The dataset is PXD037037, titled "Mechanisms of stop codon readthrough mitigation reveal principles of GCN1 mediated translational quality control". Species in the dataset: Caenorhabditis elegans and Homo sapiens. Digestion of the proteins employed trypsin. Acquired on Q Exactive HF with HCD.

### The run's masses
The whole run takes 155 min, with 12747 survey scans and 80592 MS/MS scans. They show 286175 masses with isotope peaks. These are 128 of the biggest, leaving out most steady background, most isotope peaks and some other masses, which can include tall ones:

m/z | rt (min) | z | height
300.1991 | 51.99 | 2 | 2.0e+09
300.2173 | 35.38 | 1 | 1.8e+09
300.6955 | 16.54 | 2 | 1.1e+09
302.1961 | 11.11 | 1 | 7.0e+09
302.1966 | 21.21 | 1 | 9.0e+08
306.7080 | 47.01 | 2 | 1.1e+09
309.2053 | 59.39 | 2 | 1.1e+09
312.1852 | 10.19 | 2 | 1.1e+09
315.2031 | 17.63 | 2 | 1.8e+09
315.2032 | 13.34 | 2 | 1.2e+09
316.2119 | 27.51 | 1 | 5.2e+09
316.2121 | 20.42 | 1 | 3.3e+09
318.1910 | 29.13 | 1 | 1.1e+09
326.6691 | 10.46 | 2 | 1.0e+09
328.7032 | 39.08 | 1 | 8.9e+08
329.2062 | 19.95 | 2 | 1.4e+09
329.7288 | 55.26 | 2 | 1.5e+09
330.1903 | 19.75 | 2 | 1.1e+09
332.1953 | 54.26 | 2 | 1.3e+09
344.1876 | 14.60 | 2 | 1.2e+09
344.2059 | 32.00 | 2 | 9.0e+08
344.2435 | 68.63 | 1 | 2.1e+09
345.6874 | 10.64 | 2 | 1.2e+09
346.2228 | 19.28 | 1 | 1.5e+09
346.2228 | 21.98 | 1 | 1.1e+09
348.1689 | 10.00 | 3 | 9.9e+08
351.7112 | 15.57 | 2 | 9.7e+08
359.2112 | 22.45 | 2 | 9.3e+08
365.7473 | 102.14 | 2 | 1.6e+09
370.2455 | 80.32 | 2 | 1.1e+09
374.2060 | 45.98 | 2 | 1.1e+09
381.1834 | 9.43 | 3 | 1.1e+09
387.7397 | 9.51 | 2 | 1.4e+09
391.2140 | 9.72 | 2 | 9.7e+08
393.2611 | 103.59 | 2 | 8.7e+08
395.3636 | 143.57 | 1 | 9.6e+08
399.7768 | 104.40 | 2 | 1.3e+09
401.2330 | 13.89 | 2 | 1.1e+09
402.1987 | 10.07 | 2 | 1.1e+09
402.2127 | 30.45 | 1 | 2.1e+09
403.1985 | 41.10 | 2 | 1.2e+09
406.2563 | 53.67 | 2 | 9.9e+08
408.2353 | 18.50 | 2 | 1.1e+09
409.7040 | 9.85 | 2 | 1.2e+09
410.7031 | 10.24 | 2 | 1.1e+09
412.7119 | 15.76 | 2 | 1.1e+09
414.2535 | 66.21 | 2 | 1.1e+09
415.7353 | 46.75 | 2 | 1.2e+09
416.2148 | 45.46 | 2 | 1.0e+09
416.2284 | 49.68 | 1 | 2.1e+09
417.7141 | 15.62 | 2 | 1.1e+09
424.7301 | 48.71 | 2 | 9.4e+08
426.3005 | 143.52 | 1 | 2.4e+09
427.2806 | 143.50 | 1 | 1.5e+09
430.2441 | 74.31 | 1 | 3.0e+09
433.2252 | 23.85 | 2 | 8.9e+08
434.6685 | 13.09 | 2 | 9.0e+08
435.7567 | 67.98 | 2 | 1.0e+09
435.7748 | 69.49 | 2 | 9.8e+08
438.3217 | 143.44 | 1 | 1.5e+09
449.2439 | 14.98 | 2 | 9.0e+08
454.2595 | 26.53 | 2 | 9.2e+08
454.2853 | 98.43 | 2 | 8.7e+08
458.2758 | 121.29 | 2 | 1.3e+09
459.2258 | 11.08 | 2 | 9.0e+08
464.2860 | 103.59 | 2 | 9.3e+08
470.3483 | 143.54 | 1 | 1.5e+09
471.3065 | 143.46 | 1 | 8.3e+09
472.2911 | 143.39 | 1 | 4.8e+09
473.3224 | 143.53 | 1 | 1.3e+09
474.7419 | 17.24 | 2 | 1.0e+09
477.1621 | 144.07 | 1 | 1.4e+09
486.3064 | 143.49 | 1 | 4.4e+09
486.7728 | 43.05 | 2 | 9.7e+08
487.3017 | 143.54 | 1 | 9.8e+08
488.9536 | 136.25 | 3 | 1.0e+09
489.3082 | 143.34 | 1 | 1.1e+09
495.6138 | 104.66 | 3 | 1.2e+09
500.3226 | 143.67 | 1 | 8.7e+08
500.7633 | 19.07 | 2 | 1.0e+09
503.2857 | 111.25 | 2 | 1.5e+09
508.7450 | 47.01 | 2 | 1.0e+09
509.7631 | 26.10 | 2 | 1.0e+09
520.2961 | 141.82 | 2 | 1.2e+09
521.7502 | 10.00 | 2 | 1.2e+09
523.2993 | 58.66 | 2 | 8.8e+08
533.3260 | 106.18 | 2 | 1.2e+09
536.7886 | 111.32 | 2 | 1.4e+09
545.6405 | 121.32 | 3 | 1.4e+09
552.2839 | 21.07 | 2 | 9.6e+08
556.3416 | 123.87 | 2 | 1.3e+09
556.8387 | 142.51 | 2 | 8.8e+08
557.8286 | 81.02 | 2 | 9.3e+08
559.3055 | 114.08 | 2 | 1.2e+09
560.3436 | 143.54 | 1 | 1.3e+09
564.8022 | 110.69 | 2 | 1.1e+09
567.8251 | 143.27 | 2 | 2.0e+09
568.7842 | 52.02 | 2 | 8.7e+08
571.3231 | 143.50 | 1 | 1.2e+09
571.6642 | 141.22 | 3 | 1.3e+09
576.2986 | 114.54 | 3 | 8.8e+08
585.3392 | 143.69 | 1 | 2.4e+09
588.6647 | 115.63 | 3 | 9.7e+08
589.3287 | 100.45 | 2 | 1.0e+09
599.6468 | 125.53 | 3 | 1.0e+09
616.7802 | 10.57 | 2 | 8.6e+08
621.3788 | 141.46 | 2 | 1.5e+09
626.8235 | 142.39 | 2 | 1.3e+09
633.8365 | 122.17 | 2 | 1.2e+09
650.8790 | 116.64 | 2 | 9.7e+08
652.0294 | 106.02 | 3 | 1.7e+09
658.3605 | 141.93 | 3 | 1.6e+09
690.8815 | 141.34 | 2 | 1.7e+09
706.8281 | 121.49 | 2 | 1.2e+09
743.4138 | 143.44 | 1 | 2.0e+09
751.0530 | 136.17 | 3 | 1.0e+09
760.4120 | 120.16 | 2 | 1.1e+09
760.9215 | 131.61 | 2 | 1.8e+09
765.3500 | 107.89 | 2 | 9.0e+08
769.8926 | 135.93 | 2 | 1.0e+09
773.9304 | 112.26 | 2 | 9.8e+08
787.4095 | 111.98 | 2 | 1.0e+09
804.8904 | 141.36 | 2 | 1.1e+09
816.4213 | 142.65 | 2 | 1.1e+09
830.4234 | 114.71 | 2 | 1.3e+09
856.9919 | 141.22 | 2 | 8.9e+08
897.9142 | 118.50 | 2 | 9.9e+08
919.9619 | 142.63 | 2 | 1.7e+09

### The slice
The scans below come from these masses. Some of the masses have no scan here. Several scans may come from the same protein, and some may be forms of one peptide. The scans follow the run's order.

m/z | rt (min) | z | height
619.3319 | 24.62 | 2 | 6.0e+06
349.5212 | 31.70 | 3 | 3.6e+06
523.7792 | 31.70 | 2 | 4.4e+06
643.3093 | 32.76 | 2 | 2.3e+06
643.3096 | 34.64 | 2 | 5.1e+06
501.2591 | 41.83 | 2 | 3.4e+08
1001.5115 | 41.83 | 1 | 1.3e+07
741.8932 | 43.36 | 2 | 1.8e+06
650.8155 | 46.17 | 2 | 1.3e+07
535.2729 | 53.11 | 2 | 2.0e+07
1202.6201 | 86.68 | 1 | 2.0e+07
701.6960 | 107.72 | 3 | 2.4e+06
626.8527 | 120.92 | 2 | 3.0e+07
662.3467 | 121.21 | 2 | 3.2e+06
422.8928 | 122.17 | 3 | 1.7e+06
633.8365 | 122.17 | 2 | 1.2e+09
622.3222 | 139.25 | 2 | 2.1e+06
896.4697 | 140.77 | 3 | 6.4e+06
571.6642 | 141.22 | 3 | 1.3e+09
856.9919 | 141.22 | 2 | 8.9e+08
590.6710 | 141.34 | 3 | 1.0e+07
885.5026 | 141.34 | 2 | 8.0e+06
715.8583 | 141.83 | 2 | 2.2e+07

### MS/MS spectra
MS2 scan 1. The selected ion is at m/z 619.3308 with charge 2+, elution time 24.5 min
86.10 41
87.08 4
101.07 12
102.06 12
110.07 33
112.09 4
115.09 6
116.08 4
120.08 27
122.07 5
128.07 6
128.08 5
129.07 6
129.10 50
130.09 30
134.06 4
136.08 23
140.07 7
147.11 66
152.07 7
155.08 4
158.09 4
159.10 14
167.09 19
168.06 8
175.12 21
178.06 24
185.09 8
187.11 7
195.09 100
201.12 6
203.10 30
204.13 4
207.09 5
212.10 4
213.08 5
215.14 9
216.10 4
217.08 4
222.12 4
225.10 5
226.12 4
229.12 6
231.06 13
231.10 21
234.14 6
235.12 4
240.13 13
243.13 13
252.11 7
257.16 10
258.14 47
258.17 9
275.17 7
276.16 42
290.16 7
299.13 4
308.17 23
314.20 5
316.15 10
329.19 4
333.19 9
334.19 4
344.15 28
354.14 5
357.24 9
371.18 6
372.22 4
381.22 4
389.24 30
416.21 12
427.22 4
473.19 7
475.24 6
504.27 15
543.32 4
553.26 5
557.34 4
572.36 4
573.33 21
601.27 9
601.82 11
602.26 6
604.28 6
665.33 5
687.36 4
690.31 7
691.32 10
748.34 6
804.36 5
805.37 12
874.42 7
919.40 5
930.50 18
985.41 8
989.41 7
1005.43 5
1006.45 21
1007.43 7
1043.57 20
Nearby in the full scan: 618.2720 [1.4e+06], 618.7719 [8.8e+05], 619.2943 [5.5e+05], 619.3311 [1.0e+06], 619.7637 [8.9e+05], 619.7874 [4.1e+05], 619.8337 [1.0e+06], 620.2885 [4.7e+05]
Ranked matches:
1) GHLGK(cm)NPSLEK - moderate, 75%
From: Large ribosomal subunit protein uL10 (rplp-0, Q93572), if the peptide is right
What each peak is: 195.09 b2, 147.11 y1, 129.10 y1-H2O, 258.14 y2-H2O, 276.16 y2, 86.10 immonium L/I, 110.07 immonium H, 130.09 y1-NH3, 389.24 y3, 308.17 b3, 573.33 y5, 1043.57 y9, 167.09 a2, 930.50 y8, 243.13 int(LE), 102.06 immonium E, 416.21 b8-H2O(2+), 215.14 int(LE-CO), 185.09 int(PS), 290.16 b3-H2O, 201.12 int(SL), 665.33 b6, 427.22 int(PSLE), 212.10 int(NP), 299.13 int(NPS)

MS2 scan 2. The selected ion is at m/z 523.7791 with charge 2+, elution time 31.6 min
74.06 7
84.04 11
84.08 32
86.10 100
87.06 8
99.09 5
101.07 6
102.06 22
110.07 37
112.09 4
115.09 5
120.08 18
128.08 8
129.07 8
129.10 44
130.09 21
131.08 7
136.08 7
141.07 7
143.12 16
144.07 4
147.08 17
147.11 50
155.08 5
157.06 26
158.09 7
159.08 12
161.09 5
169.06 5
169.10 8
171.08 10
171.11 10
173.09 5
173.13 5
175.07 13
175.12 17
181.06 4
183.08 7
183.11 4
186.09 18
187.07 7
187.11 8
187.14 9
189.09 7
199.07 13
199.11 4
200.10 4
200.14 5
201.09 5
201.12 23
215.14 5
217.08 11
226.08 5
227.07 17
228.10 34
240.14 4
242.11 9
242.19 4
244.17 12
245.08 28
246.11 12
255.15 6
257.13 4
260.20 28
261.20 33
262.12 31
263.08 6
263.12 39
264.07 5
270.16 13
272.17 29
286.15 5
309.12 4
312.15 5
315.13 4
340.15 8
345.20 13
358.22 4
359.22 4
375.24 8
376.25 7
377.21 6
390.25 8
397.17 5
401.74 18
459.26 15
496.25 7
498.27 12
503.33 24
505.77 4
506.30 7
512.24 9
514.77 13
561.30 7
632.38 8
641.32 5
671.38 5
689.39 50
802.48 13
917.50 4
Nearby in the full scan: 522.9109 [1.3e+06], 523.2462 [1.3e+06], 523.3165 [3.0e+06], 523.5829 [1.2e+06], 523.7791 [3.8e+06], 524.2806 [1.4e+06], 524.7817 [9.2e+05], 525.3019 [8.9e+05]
Ranked matches:
1) EDLGEIRSK - very strong, 99%
From: Large ribosomal subunit protein uL10 (rplp-0, Q93572)
What each peak is: 86.10 immonium L/I, 689.39 y6, 147.11 y1, 129.10 y1-H2O, 84.08 immonium K-NH3, 245.08 b2, 503.33 y4, 102.06 a1, 130.09 y1-NH3, 401.74 y7(2+), 227.07 b2-H2O, 459.26 y8(2+), 514.77 prec-H2O(2+), 802.48 y7, 345.20 y6(2+), 217.08 a2, 84.04 immonium E-H2O, 632.38 y5, 390.25 y3, 340.15 b3-H2O, 397.17 b4-H2O, 671.38 y6-H2O, 917.50 y8, 112.09 immonium R-NH3

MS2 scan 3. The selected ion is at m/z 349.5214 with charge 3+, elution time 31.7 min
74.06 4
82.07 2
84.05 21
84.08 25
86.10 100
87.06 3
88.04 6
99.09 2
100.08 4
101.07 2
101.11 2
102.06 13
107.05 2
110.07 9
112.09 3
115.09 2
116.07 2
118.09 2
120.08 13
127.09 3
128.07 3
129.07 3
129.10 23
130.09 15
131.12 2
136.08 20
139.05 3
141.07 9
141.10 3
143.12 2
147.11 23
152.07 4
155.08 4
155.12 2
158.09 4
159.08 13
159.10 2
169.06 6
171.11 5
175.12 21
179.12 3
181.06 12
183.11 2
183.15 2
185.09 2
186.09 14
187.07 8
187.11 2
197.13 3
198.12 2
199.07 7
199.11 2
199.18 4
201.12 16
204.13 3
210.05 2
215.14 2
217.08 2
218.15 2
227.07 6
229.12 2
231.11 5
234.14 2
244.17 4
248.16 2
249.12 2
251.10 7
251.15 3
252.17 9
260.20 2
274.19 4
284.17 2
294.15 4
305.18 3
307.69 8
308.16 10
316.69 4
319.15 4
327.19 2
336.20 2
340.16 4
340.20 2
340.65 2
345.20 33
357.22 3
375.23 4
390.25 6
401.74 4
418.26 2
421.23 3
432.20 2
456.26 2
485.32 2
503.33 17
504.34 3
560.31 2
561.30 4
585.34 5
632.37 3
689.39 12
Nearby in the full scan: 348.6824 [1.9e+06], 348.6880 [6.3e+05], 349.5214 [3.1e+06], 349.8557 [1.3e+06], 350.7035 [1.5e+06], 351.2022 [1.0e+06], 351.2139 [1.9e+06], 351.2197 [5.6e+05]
Same neutral mass as scan 2, at another charge and at about the same time. The peaks in common include scan 2's y1, y3, y4, y5, y6, y6(2+) and y7(2+).
Ranked matches:
1) EDLGEIRSK - very strong, 99%
From: Large ribosomal subunit protein uL10 (rplp-0, Q93572)
What each peak is: 86.10 immonium L/I, 345.20 y6(2+), 84.08 immonium K-NH3, 129.10 y1-H2O, 147.11 y1, 84.05 immonium E-H2O, 503.33 y4, 130.09 y1-NH3, 102.06 a1, 689.39 y6, 252.17 y4(2+), 307.69 y5-H2O(2+), 390.25 y3, 88.04 immonium D, 227.07 b2-H2O, 74.06 y1(2+), 316.69 y5(2+), 401.74 y7(2+), 632.37 y5, 112.09 immonium R-NH3, 357.22 int(IRS), 336.20 y6-H2O(2+), 456.26 int(GEIR), 485.32 y4-H2O, 234.14 y2, 101.11 immonium K, 217.08 a2

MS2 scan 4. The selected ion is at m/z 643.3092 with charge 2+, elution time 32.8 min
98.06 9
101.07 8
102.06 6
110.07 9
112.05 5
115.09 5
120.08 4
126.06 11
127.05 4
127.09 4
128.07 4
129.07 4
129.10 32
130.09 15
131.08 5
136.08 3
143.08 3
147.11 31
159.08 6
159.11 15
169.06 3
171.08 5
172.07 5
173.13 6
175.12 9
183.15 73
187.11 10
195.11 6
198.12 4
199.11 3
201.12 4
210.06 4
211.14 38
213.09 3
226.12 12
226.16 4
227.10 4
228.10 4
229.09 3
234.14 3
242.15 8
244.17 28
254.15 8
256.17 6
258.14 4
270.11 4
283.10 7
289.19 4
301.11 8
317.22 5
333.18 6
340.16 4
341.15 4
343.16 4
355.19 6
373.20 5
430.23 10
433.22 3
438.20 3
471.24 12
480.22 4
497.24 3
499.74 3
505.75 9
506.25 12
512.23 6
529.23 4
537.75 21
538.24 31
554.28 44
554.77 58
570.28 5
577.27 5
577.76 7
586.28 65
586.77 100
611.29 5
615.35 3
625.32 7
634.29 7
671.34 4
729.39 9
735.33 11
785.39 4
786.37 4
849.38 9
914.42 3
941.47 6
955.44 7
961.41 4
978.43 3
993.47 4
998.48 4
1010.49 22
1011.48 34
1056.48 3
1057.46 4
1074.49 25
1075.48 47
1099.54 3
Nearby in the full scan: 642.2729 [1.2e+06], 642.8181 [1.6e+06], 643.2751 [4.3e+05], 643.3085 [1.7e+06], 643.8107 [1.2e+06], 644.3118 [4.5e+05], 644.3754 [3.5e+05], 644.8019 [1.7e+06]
Ranked matches:
1) LPPQ(deam)NTGM(ox)GPEK - strong, 90%
2) LPPQN(deam)TGM(ox)GPEK - very weak, 5%
From: Large ribosomal subunit protein uL10 (rplp-0, Q93572)
What each peak is for the leading candidate: 586.77 y11(2+), 183.15 a2, 554.77 y11-CH4SO(2+), 1075.48 y10, 211.14 b2, 1011.48 y10-CH4SO, 129.10 y1-H2O, 147.11 y1, 538.24 y10(2+), 130.09 y1-NH3, 735.33 y7, 430.23 y4, 849.38 y8, 577.76 y11-H2O(2+), 634.29 y6, 355.19 y3-H2O, 102.06 immonium E, 577.27 y5, 373.20 y3, 529.23 y10-H2O(2+), 258.14 y2-H2O, 785.39 y8-CH4SO, 341.15 int(PQ(deam)N), 671.34 y7-CH4SO, 1057.46 y10-H2O, 438.20 int(PPQ(deam)N), 978.43 y9, 914.42 y9-CH4SO

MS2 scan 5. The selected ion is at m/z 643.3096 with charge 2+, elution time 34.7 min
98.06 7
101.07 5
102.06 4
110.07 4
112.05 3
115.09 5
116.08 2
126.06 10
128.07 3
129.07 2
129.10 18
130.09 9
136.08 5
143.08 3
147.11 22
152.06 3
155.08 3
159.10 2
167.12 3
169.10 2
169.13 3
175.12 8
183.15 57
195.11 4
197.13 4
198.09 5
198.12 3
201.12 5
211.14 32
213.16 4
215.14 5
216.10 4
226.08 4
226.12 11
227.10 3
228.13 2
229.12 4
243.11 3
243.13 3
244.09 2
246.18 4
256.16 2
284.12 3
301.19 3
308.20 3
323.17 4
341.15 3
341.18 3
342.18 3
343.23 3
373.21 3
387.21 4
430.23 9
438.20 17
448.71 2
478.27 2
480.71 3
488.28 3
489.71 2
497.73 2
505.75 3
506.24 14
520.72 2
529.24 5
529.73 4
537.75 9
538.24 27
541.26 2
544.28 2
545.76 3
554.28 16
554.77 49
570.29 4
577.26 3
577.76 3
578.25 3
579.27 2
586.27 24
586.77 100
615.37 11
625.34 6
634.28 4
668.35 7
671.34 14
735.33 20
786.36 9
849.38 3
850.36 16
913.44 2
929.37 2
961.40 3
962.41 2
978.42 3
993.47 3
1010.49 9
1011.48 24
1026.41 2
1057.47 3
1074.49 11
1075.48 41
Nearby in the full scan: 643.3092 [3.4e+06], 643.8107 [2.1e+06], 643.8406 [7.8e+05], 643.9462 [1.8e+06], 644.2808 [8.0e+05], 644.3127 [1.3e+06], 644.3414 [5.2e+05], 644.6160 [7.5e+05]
Same precursor as scan 4, but 2 min later. A modification may sit on another residue here, which would move the fragments between the two sites. The peaks in common include scan 4's y4, y5, y6, y7, y9, y10, y10(2+) and y11(2+).
Ranked matches:
1) LPPQN(deam)TGM(ox)GPEK - very strong, 98%
From: Large ribosomal subunit protein uL10 (rplp-0, Q93572)
What each peak is: 586.77 y11(2+), 183.15 a2, 554.77 y11-CH4SO(2+), 1075.48 y10, 211.14 b2, 538.24 y10(2+), 1011.48 y10-CH4SO, 147.11 y1, 735.33 y7, 129.10 y1-H2O, 438.20 int(PPQN(deam)), 850.36 y8, 506.24 y10-CH4SO(2+), 671.34 y7-CH4SO, 226.12 int(PQ), 130.09 y1-NH3, 430.23 y4, 786.36 y8-CH4SO, 529.24 y10-H2O(2+), 101.07 immonium Q, 323.17 int(PPQ), 634.28 y6, 529.73 y10-NH3(2+), 216.10 int(QN(deam)-CO), 195.11 int(PP), 102.06 immonium E, 570.29 y6-CH4SO, 577.76 y11-H2O(2+), 961.40 y9-NH3, 373.21 y3, 341.15 int(PQN(deam)), 284.12 int(GPE), 978.42 y9, 155.08 int(GP), 227.10 int(PE), 198.12 int(PQ-CO), 577.26 y5, 480.71 y9-H2O(2+), 578.25 y11-NH3(2+), 308.20 b3, 167.12 int(PP-CO), 1057.47 y10-H2O, 489.71 y9(2+), 244.09 int(QN(deam))

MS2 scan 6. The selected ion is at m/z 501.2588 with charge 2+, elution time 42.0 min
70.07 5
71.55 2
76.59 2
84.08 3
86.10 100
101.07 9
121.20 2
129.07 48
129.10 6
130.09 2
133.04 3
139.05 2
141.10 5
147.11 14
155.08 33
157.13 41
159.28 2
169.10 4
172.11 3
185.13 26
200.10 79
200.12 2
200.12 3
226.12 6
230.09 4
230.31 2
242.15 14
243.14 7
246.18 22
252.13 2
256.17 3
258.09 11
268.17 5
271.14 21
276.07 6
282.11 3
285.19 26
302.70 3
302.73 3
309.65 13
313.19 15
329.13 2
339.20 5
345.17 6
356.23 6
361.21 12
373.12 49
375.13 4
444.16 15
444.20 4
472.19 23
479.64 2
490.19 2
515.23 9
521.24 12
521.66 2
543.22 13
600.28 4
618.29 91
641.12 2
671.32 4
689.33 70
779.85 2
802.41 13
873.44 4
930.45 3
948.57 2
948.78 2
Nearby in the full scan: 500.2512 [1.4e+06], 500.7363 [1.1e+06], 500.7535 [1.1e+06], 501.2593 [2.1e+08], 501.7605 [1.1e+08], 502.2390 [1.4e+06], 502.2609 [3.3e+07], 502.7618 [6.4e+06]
Ranked matches:
1) AGAIAPC(cam)DVK - very strong, 99%
From: Large ribosomal subunit protein uL10 (rplp-0, Q93572)
What each peak is: 86.10 immonium L/I, 618.29 y5, 200.10 b3, 689.33 y6, 373.12 int(PC(cam)D), 129.07 b2, 157.13 int(AI-CO), 185.13 int(AI), 285.19 a4, 472.19 int(PC(cam)DV), 246.18 y2, 444.16 int(APC(cam)D), 313.19 b4, 147.11 y1, 242.15 int(GAI), 802.41 y7, 309.65 y5(2+), 361.21 y3, 521.24 y4, 258.09 int(PC(cam)), 101.07 a2, 276.07 int(C(cam)D), 129.10 y1-H2O, 345.17 y6(2+), 141.10 int(AP-CO), 70.07 immonium P, 671.32 y6-H2O, 169.10 int(AP), 375.13 int(C(cam)DV), 873.44 y8, 230.09 int(PC(cam)-CO), 600.28 y5-H2O, 133.04 immonium C(cam), 256.17 int(AIA), 172.11 a3, 84.08 immonium K-NH3, 130.09 y1-NH3, 329.13 int(APC(cam))

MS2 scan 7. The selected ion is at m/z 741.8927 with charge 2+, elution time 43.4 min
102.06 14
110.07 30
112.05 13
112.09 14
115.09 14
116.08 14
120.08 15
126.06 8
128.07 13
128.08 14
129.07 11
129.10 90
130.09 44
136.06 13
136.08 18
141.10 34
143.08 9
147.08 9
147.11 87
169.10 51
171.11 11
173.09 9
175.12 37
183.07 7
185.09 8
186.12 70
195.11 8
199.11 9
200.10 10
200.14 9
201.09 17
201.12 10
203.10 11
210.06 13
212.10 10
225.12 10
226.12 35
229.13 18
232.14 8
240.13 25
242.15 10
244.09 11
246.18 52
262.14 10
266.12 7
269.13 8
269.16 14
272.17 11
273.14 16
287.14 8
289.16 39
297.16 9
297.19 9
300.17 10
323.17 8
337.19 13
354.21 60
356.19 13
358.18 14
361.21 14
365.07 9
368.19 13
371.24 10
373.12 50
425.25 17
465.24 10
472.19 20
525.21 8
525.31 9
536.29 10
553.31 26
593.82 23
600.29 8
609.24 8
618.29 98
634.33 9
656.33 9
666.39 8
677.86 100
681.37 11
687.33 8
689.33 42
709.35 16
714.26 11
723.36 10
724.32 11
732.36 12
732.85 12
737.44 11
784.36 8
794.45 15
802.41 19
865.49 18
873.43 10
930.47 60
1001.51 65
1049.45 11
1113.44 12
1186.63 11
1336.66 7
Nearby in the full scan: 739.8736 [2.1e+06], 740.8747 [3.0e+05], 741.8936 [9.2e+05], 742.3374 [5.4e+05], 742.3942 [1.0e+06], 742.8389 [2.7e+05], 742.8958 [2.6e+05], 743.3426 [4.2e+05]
Against scan 6, the neutral mass is about 481.27 Da heavier. The peaks in common include that scan's y1, y2, y3, y5, y6 and y7. Moved by the same mass: that scan's b3 to 681.37 (b8 here), b4 to 794.45 (b9 here).
Ranked matches:
1) GAPAK(cam)AGAIAPC(cam)DVK - moderate, 75%
From: Large ribosomal subunit protein uL10 (rplp-0, Q93572), if the peptide is right
What each peak is: 677.86 y13(2+), 618.29 y5, 129.10 y1-H2O, 147.11 y1, 1001.51 y10, 930.47 y9, 354.21 int(PAK(cam)), 246.18 y2, 373.12 int(PC(cam)D), 130.09 y1-NH3, 689.33 y6, 226.12 b3, 553.31 b6, 240.13 int(APA), 593.82 y11(2+), 472.19 int(PC(cam)DV), 802.41 y7, 865.49 b10, 425.25 int(APAK(cam)), 794.45 b9, 361.21 y3, 269.16 a4, 129.07 b2, 1186.63 y11, 681.37 b8, 536.29 b6-NH3, 200.10 int(AGA), 242.15 int(GAI), 465.24 b5-NH3, 525.31 a6, 297.16 b4, 600.29 y5-H2O, 1336.66 b14

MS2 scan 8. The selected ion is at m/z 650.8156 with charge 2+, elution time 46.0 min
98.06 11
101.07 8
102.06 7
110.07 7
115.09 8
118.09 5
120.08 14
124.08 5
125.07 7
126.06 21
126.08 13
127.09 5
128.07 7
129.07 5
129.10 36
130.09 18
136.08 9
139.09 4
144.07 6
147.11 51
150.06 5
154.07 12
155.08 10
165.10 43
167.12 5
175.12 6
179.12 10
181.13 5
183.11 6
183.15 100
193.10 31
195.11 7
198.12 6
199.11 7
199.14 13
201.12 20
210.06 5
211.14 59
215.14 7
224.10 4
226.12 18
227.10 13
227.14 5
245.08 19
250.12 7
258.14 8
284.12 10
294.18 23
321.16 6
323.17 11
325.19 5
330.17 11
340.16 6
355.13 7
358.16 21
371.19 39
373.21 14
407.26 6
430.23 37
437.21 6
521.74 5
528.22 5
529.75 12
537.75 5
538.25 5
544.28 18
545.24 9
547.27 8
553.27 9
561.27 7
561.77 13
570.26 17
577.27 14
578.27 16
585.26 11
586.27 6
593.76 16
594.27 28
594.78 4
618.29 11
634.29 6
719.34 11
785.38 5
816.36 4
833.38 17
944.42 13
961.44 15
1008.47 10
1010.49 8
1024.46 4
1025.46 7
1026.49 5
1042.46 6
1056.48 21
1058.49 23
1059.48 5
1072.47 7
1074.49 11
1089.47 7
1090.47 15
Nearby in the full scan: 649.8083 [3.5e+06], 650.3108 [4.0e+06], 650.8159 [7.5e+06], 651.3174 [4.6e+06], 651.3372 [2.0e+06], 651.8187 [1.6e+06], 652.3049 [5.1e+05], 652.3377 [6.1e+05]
Compared with scan 5, the neutral mass is about 15.01 Da heavier. The peaks in common include scan 5's y1, y3 and y4. Shifted by that mass, divided by the ion's charge: scan 5's y11(2+) to 594.27.
Ranked matches:
1) LP(ox)P(ox)QNTGMGPEK - moderate, 75%
From: Large ribosomal subunit protein uL10 (rplp-0, Q93572), if the peptide is right
What each peak is: 147.11 y1, 430.23 y4, 129.10 y1-H2O, 594.27 y11(2+), 1056.48 y10-H2O, 130.09 y1-NH3, 833.38 y8, 961.44 y9, 373.21 y3, 944.42 y9-NH3, 199.14 a2, 585.26 y11-H2O(2+), 719.34 y7, 1074.49 y10, 618.29 y6, 284.12 int(GPE), 101.07 immonium Q, 258.14 y2-H2O, 1025.46 b10, 561.27 y5, 102.06 immonium E, 538.25 y10(2+) iso1, 227.14 b2, 537.75 y10(2+), 816.36 y8-NH3

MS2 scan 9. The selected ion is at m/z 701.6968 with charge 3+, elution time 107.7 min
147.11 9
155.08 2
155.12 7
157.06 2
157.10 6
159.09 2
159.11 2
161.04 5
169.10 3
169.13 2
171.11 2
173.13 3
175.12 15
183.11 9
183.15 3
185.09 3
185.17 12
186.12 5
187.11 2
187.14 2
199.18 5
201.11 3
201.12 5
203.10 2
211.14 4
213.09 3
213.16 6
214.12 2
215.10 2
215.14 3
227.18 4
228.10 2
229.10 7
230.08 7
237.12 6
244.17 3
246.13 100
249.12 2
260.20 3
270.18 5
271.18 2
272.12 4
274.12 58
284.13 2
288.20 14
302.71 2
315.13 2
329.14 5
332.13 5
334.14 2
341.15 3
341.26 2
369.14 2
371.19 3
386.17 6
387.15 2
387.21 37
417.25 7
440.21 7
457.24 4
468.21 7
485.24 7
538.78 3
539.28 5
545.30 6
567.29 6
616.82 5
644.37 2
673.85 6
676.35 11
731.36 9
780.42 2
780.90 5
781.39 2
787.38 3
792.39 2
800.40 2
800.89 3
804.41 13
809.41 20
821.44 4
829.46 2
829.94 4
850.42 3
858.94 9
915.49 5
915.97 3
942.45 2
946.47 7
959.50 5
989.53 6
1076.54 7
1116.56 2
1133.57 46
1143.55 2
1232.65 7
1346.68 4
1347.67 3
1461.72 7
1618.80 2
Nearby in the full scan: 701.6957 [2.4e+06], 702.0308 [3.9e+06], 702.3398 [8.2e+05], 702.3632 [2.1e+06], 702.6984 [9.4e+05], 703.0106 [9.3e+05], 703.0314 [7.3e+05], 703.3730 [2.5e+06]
Ranked matches:
1) C(cam)LLVGVDNVGSK(cam)QMQEIR - strong, 90%
From: Large ribosomal subunit protein uL10 (rplp-0, Q93572)
What each peak is: 246.13 a2, 274.12 b2, 1133.57 y9, 387.21 b3, 809.41 y14(2+), 175.12 y1, 288.20 y2, 804.41 y6, 185.17 int(LV-CO), 676.35 y5, 858.94 y15(2+), 731.36 y12(2+), 230.08 int(DN), 417.25 y3, 1461.72 y12, 1232.65 y10, 673.85 y11(2+), 989.53 y7, 386.17 int(GVDN), 157.10 int(VG), 567.29 y9(2+), 545.30 y4, 213.16 int(LV), 616.82 y10(2+), 270.18 int(LVG), 915.49 y16(2+), 199.18 int(LL-CO), 780.90 y13(2+), 329.14 int(VDN), 186.12 int(NV-CO), 1346.68 y11, 272.12 int(GVD), 227.18 int(LL), 800.89 y14-NH3(2+), 787.38 y6-NH3, 850.42 y15-NH3(2+), 371.19 int(QEI), 538.78 y8(2+), 1116.56 y9-NH3, 187.11 int(VD-CO), 800.40 y14-H2O(2+), 271.18 y2-NH3, 215.10 int(VD), 214.12 int(NV)

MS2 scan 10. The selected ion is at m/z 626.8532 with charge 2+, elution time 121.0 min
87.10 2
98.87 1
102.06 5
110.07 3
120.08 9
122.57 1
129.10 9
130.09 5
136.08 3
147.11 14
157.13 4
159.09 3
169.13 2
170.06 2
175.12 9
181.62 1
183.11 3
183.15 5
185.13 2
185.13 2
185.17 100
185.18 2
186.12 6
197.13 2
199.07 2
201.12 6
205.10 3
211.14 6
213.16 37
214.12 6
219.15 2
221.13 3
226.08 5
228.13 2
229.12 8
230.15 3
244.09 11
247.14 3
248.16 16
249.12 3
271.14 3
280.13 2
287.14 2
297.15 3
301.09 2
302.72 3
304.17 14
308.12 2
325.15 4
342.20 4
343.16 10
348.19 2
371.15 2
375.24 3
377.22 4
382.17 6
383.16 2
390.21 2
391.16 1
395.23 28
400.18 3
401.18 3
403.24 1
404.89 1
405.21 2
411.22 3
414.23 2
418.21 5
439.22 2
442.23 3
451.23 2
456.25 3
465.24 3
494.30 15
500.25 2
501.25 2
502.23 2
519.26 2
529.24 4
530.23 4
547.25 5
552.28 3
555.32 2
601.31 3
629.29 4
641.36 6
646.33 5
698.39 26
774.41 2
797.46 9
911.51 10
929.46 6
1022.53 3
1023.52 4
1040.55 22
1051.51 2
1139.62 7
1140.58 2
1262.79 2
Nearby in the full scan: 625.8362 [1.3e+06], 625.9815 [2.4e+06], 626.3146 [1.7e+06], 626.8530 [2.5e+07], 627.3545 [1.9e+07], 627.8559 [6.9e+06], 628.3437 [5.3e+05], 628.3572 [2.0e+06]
Ranked matches:
1) IVENVGFVFTK - very strong, 99%
From: Large ribosomal subunit protein uL10 (rplp-0, Q93572)
What each peak is: 185.17 a2, 213.16 b2, 395.23 y3, 698.39 y6, 1040.55 y9, 248.16 y2, 494.30 y4, 147.11 y1, 304.17 int(VGF), 244.09 int(EN), 911.51 y8, 343.16 int(VEN), 120.08 immonium F, 797.46 y7, 129.10 y1-H2O, 229.12 int(VE), 1139.62 y10, 201.12 int(VE-CO), 186.12 int(NV-CO), 214.12 int(NV), 641.36 y5, 102.06 immonium E, 130.09 y1-NH3, 226.08 int(EN-H2O), 418.21 int(NVGF), 342.20 b3, 377.22 y3-H2O, 1023.52 y9-NH3, 325.15 int(VEN-H2O), 205.10 int(GF), 1022.53 y9-H2O, 271.14 int(NVG), 230.15 y2-H2O, 249.12 int(FT), 400.18 int(ENVG), 456.25 b4, 442.23 int(VENV), 221.13 int(FT-CO), 247.14 int(FV), 219.15 int(FV-CO), 451.23 int(GFVF), 439.22 b4-NH3, 555.32 b5, 348.19 int(VFT), 403.24 int(VGFV)

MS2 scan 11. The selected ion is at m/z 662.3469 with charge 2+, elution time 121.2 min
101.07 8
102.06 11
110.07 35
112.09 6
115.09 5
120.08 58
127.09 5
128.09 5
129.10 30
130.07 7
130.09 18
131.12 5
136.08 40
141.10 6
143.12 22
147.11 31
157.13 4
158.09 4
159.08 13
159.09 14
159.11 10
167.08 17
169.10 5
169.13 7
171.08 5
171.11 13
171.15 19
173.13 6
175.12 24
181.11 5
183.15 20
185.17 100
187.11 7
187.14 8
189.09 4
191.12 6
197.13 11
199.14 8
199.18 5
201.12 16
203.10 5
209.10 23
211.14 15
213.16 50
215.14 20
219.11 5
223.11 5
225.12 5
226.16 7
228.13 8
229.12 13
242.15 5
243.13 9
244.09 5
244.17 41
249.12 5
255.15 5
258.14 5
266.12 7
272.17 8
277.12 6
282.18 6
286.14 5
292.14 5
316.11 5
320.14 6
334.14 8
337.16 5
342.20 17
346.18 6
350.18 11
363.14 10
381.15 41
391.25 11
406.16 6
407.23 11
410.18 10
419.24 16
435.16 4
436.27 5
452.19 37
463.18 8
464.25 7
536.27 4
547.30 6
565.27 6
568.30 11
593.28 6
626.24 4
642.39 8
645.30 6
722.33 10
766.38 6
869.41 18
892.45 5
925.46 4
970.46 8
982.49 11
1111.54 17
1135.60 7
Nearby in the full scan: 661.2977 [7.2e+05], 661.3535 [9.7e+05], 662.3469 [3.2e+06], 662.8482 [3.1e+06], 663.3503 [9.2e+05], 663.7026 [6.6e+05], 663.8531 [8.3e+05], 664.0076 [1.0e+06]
Ranked matches:
1) LVELFE(cam)EYPK - moderate, 70%
2) LVELFEE(cam)YPK - very weak, 5%
From: Large ribosomal subunit protein uL10 (rplp-0, Q93572), if the peptide is right
What each peak is for the leading candidate: 185.17 a2, 120.08 immonium F, 213.16 b2, 244.17 y2, 136.08 immonium Y, 147.11 y1, 129.10 y1-H2O, 130.09 y1-NH3, 869.41 y6, 1111.54 y8, 342.20 b3, 102.06 immonium E, 407.23 y3, 982.49 y7, 722.33 y5, 463.18 int(FE(cam)E), 226.16 y2-H2O, 626.24 int(FE(cam)EY), 536.27 y4

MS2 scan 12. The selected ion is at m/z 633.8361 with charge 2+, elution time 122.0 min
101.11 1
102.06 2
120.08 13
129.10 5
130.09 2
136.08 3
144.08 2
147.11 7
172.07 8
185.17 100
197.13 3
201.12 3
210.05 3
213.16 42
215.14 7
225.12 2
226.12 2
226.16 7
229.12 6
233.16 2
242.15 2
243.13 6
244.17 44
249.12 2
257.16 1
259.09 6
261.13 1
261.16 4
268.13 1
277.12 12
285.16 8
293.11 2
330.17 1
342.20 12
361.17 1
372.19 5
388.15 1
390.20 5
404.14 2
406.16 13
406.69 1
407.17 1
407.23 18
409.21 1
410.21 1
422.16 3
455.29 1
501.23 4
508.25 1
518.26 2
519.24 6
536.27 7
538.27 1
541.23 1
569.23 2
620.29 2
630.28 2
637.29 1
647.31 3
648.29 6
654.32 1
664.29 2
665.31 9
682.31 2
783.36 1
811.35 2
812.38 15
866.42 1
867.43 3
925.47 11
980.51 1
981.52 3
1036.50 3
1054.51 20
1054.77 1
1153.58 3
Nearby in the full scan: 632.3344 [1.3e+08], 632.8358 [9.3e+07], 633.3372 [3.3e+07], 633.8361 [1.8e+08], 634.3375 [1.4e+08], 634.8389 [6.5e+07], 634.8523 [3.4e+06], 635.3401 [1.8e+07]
Ranked matches:
1) LVELFEEYPK - very strong, 99%
From: Large ribosomal subunit protein uL10 (rplp-0, Q93572)
What each peak is: 185.17 a2, 244.17 y2, 213.16 b2, 1054.51 y8, 407.23 y3, 812.38 y6, 406.16 int(FEE), 120.08 immonium F, 342.20 b3, 277.12 int(FE), 925.47 y7, 665.31 y5, 536.27 y4, 147.11 y1, 215.14 int(EL-CO), 226.16 y2-H2O, 229.12 int(VE), 243.13 int(EL), 648.29 y5-NH3, 519.24 y4-NH3, 259.09 int(EE), 129.10 y1-H2O, 390.20 y3-NH3, 261.16 int(LF), 201.12 int(VE-CO), 136.08 immonium Y, 1153.58 y9, 422.16 int(EEY), 1036.50 y8-H2O, 647.31 y5-H2O, 249.12 int(FE-CO), 130.09 y1-NH3, 102.06 immonium E, 293.11 int(EY), 233.16 int(LF-CO), 518.26 y4-H2O, 225.12 int(EL-H2O), 569.23 int(FEEY), 404.14 int(EEY-H2O), 101.11 immonium K, 455.29 b4, 406.69 y6(2+)

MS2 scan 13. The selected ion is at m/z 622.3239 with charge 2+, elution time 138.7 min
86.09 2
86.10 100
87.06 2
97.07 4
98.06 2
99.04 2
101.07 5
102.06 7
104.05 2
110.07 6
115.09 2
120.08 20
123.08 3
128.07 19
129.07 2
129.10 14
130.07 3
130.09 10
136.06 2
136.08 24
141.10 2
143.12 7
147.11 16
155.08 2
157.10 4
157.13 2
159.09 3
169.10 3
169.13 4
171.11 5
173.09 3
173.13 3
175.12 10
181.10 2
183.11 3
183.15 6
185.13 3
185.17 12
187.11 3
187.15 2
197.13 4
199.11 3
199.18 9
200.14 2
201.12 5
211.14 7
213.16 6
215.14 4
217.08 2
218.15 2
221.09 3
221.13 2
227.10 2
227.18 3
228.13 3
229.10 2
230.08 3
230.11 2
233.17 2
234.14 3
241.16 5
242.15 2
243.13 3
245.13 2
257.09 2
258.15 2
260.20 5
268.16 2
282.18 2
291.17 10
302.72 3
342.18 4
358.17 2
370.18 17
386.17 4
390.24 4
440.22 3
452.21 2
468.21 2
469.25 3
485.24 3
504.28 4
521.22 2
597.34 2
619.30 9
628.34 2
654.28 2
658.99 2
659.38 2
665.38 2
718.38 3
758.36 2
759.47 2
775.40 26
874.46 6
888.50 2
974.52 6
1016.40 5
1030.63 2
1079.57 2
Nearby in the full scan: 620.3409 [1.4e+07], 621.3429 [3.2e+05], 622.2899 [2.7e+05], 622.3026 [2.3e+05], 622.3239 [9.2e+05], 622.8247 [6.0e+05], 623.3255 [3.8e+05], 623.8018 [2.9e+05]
Ranked matches:
1) C(pyrocam)LLVGVDNVGSK - moderate, 75%
From: Large ribosomal subunit protein uL10 (rplp-0, Q93572), if the peptide is right
What each peak is: 86.10 immonium L/I, 775.40 y8, 370.18 b3, 147.11 y1, 129.10 y1-H2O, 130.09 y1-NH3, 291.17 y3, 619.30 y6, 874.46 y9, 390.24 y4, 504.28 y5, 386.17 int(GVDN), 342.18 a3, 718.38 y7, 469.25 b4, 234.14 y2, 87.06 immonium N, 257.09 b2, 229.10 a2, 758.36 y8-NH3

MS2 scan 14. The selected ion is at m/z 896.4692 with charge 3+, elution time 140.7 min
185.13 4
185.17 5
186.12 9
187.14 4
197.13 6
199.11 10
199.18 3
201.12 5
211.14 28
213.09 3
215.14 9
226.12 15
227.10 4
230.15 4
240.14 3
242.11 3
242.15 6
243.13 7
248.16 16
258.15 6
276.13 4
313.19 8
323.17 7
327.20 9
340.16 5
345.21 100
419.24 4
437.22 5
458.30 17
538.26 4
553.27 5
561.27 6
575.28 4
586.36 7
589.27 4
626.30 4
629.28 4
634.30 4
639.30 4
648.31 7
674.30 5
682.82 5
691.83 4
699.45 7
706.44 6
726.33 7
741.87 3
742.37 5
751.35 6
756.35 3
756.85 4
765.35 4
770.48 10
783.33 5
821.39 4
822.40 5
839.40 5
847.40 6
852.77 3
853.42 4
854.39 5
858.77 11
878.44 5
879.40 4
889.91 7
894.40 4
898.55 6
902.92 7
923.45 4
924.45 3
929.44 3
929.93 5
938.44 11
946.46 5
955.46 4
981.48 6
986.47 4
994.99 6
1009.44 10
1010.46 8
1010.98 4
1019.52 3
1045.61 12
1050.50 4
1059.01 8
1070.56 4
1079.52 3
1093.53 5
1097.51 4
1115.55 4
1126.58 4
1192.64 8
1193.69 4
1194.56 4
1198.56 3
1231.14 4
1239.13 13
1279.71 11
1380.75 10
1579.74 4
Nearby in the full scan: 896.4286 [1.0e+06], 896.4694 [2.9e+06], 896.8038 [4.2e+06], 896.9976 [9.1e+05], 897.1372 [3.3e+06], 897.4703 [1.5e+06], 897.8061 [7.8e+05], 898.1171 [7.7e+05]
Ranked matches:
1) LPPQNTGMGPEK(cam)TSFFQALQIPTK - moderate, 70%
From: Large ribosomal subunit protein uL10 (rplp-0, Q93572), if the peptide is right
What each peak is: 345.21 y3, 211.14 b2, 458.30 y4, 248.16 y2, 226.12 int(PQ), 1239.13 y22(2+), 1045.61 y9, 1279.71 y11, 858.77 y23(3+), 199.11 int(PT), 770.48 y7, 1380.75 y12, 327.20 y3-H2O, 313.19 int(QAL), 699.45 y6, 323.17 int(PPQ), 586.36 y5, 898.55 y8, 994.99 b18(2+), 242.15 int(LQ), 839.40 b8, 437.22 int(PPQN), 878.44 b9-H2O, 230.15 y2-H2O, 629.28 int(PQNTGM), 1115.55 b20(2+), 986.47 b18-NH3(2+), 821.39 b8-H2O, 185.13 int(AL), 276.13 int(FQ), 1126.58 y20(2+), 879.40 b9-NH3, 538.26 int(PPQNT)

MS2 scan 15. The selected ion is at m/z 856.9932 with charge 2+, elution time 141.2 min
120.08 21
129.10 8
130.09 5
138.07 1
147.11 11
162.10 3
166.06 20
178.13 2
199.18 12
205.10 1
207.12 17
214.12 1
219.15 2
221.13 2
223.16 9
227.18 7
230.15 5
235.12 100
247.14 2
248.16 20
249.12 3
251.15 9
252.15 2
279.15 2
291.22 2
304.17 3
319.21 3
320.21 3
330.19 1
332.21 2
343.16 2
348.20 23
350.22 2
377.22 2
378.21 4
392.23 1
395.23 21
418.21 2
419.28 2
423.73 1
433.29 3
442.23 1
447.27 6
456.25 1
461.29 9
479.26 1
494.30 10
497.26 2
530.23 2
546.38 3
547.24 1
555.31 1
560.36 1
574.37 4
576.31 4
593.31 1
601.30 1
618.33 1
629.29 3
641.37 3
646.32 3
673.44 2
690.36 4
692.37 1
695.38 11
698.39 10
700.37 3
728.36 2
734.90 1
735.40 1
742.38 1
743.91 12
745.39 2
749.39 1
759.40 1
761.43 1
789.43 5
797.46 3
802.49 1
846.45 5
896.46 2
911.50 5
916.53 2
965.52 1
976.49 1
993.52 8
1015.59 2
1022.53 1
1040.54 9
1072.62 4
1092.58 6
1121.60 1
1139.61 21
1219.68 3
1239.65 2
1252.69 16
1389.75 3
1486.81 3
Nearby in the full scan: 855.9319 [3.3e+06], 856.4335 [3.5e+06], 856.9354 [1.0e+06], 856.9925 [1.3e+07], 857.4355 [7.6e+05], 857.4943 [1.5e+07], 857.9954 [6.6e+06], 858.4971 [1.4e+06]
Against scan 10, the neutral mass is about 460.28 Da heavier. Shared peaks include that scan's y3, y4, y5, y6, y7, y8, y9 and y10. Shifted by that mass: scan 10's b2 to 673.44 (b6 here), b3 to 802.49 (b7 here), b4 to 916.53 (b8 here), b5 to 1015.59 (b9 here).
Ranked matches:
1) LLPHIVENVGFVFTK - very strong, 99%
From: Large ribosomal subunit protein uL10 (rplp-0, Q93572)
What each peak is: 235.12 int(PH), 348.20 int(LPH), 1139.61 y10, 395.23 y3, 120.08 immonium F, 248.16 y2, 207.12 int(PH-CO), 1252.69 y11, 743.91 y13(2+), 199.18 a2, 695.38 y12(2+), 147.11 y1, 698.39 y6, 494.30 y4, 461.29 b4, 1040.54 y9, 251.15 int(HI), 223.16 int(HI-CO), 129.10 y1-H2O, 227.18 b2, 447.27 int(PHIV), 130.09 y1-NH3, 911.50 y8, 230.15 y2-H2O, 574.37 b5, 1072.62 b10, 576.31 int(PHIVE), 690.36 int(PHIVEN), 433.29 a4, 304.17 int(VGF), 797.46 y7, 641.37 y5, 1389.75 y12, 546.38 a5, 1219.68 b11, 1486.81 y13, 249.12 int(FT), 343.16 int(VEN), 247.14 int(FV), 916.53 b8, 219.15 int(FV-CO), 221.13 int(FT-CO), 350.22 int(HIV), 1015.59 b9, 377.22 y3-H2O, 673.44 b6, 418.21 int(NVGF), 442.23 int(VENV), 1022.53 y9-H2O, 735.40 y13-H2O(2+) iso1, 479.26 int(HIVE), 1121.60 y10-H2O, 734.90 y13-H2O(2+), 205.10 int(GF), 456.25 int(IVEN), 214.12 int(NV), 802.49 b7

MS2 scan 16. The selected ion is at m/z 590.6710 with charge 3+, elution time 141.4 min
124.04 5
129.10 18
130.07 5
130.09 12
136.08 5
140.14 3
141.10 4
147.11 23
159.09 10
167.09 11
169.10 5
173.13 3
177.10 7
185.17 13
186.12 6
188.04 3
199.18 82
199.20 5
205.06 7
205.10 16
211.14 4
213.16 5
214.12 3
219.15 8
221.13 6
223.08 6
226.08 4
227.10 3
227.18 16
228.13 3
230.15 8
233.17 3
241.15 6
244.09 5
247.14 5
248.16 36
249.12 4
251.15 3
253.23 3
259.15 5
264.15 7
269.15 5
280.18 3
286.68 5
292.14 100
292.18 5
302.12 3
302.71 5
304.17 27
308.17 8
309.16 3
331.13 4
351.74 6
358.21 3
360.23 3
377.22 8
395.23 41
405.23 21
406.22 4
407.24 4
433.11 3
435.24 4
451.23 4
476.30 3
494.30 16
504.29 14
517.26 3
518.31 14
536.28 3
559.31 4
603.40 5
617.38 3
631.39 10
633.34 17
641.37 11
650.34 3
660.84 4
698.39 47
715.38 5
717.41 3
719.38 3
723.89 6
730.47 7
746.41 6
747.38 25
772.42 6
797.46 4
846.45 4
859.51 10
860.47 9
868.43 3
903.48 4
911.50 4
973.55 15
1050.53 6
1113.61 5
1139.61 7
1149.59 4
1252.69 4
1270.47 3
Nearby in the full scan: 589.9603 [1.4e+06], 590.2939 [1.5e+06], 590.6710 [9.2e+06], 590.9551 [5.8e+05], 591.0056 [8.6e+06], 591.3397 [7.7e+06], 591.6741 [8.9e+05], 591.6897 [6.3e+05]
Relative to scan 15, the neutral mass is about 57.02 Da heavier. The peaks in common include that scan's y3, y4, y5, y6, y7, y8, y10 and y11. Shifted by that mass: that scan's b4 to 518.31, b5 to 631.39, b6 to 730.47, b7 to 859.51, b8 to 973.55.
Ranked matches:
1) LLPH(cam)IVENVGFVFTK - strong, 90%
From: Large ribosomal subunit protein uL10 (rplp-0, Q93572)
What each peak is: 292.14 int(PH(cam)), 199.18 a2, 698.39 y6, 395.23 y3, 248.16 y2, 304.17 int(VGF), 747.38 int(PH(cam)IVEN), 147.11 y1, 405.23 int(LPH(cam)), 129.10 y1-H2O, 633.34 int(PH(cam)IVE), 227.18 b2, 205.10 int(GF), 494.30 y4, 973.55 b8, 504.29 int(PH(cam)IV), 518.31 b4, 185.17 int(IV-CO), 130.09 y1-NH3, 641.37 y5, 631.39 b5, 859.51 b7, 219.15 int(FV-CO), 377.22 y3-H2O, 230.15 y2-H2O, 308.17 int(H(cam)I), 1139.61 y10, 177.10 int(GF-CO), 264.15 int(PH(cam)-CO), 730.47 b6, 772.42 y13(2+), 186.12 int(NV-CO), 723.89 y12(2+), 221.13 int(FT-CO), 213.16 int(IV), 715.38 y12-NH3(2+), 244.09 int(EN), 247.14 int(FV), 603.40 a5, 1252.69 y11, 226.08 int(EN-H2O), 911.50 y8, 249.12 int(FT), 451.23 int(GFVF), 797.46 y7, 211.14 int(LP), 280.18 int(H(cam)I-CO), 214.12 int(NV), 536.28 int(H(cam)IVE)

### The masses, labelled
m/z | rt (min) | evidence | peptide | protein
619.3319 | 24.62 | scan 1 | GHLGK(cm)NPSLEK (uncertain) | rplp-0, if the peptide is right
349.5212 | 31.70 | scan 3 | EDLGEIRSK | rplp-0
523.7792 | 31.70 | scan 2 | EDLGEIRSK | rplp-0
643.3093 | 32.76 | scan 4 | LPPQ(deam)NTGM(ox)GPEK (site uncertain) | rplp-0
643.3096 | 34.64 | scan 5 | LPPQN(deam)TGM(ox)GPEK | rplp-0
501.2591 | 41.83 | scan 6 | AGAIAPC(cam)DVK | rplp-0
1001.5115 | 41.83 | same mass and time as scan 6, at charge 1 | AGAIAPC(cam)DVK | rplp-0
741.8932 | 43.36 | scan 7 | GAPAK(cam)AGAIAPC(cam)DVK (uncertain) | rplp-0, if the peptide is right
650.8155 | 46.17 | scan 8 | LP(ox)P(ox)QNTGMGPEK (uncertain) | rplp-0, if the peptide is right
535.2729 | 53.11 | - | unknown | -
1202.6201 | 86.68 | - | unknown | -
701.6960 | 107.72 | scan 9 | C(cam)LLVGVDNVGSK(cam)QMQEIR | rplp-0
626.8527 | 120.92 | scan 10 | IVENVGFVFTK | rplp-0
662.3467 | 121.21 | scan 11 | LVELFE(cam)EYPK (uncertain) | rplp-0, if the peptide is right
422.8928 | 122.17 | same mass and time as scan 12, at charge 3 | LVELFEEYPK | rplp-0
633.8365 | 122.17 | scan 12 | LVELFEEYPK | rplp-0
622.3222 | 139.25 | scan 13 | C(pyrocam)LLVGVDNVGSK (uncertain) | rplp-0, if the peptide is right
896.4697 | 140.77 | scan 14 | LPPQNTGMGPEK(cam)TSFFQALQIPTK (uncertain) | rplp-0, if the peptide is right
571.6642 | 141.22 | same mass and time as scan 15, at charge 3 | LLPHIVENVGFVFTK | rplp-0
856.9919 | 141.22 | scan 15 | LLPHIVENVGFVFTK | rplp-0
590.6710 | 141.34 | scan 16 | LLPH(cam)IVENVGFVFTK | rplp-0
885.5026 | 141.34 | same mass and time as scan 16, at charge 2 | LLPH(cam)IVENVGFVFTK | rplp-0
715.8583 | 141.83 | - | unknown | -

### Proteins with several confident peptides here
- Scans 2, 3, 4, 5, 6, 9, 10, 12, 15 and 16: 7 peptides of Large ribosomal subunit protein uL10 (rplp-0, Q93572). These scans cover residues 17-44, 78-101 and 113-134 of its 312 residues. Scans 1, 7, 8, 11, 13 and 14 may belong here too.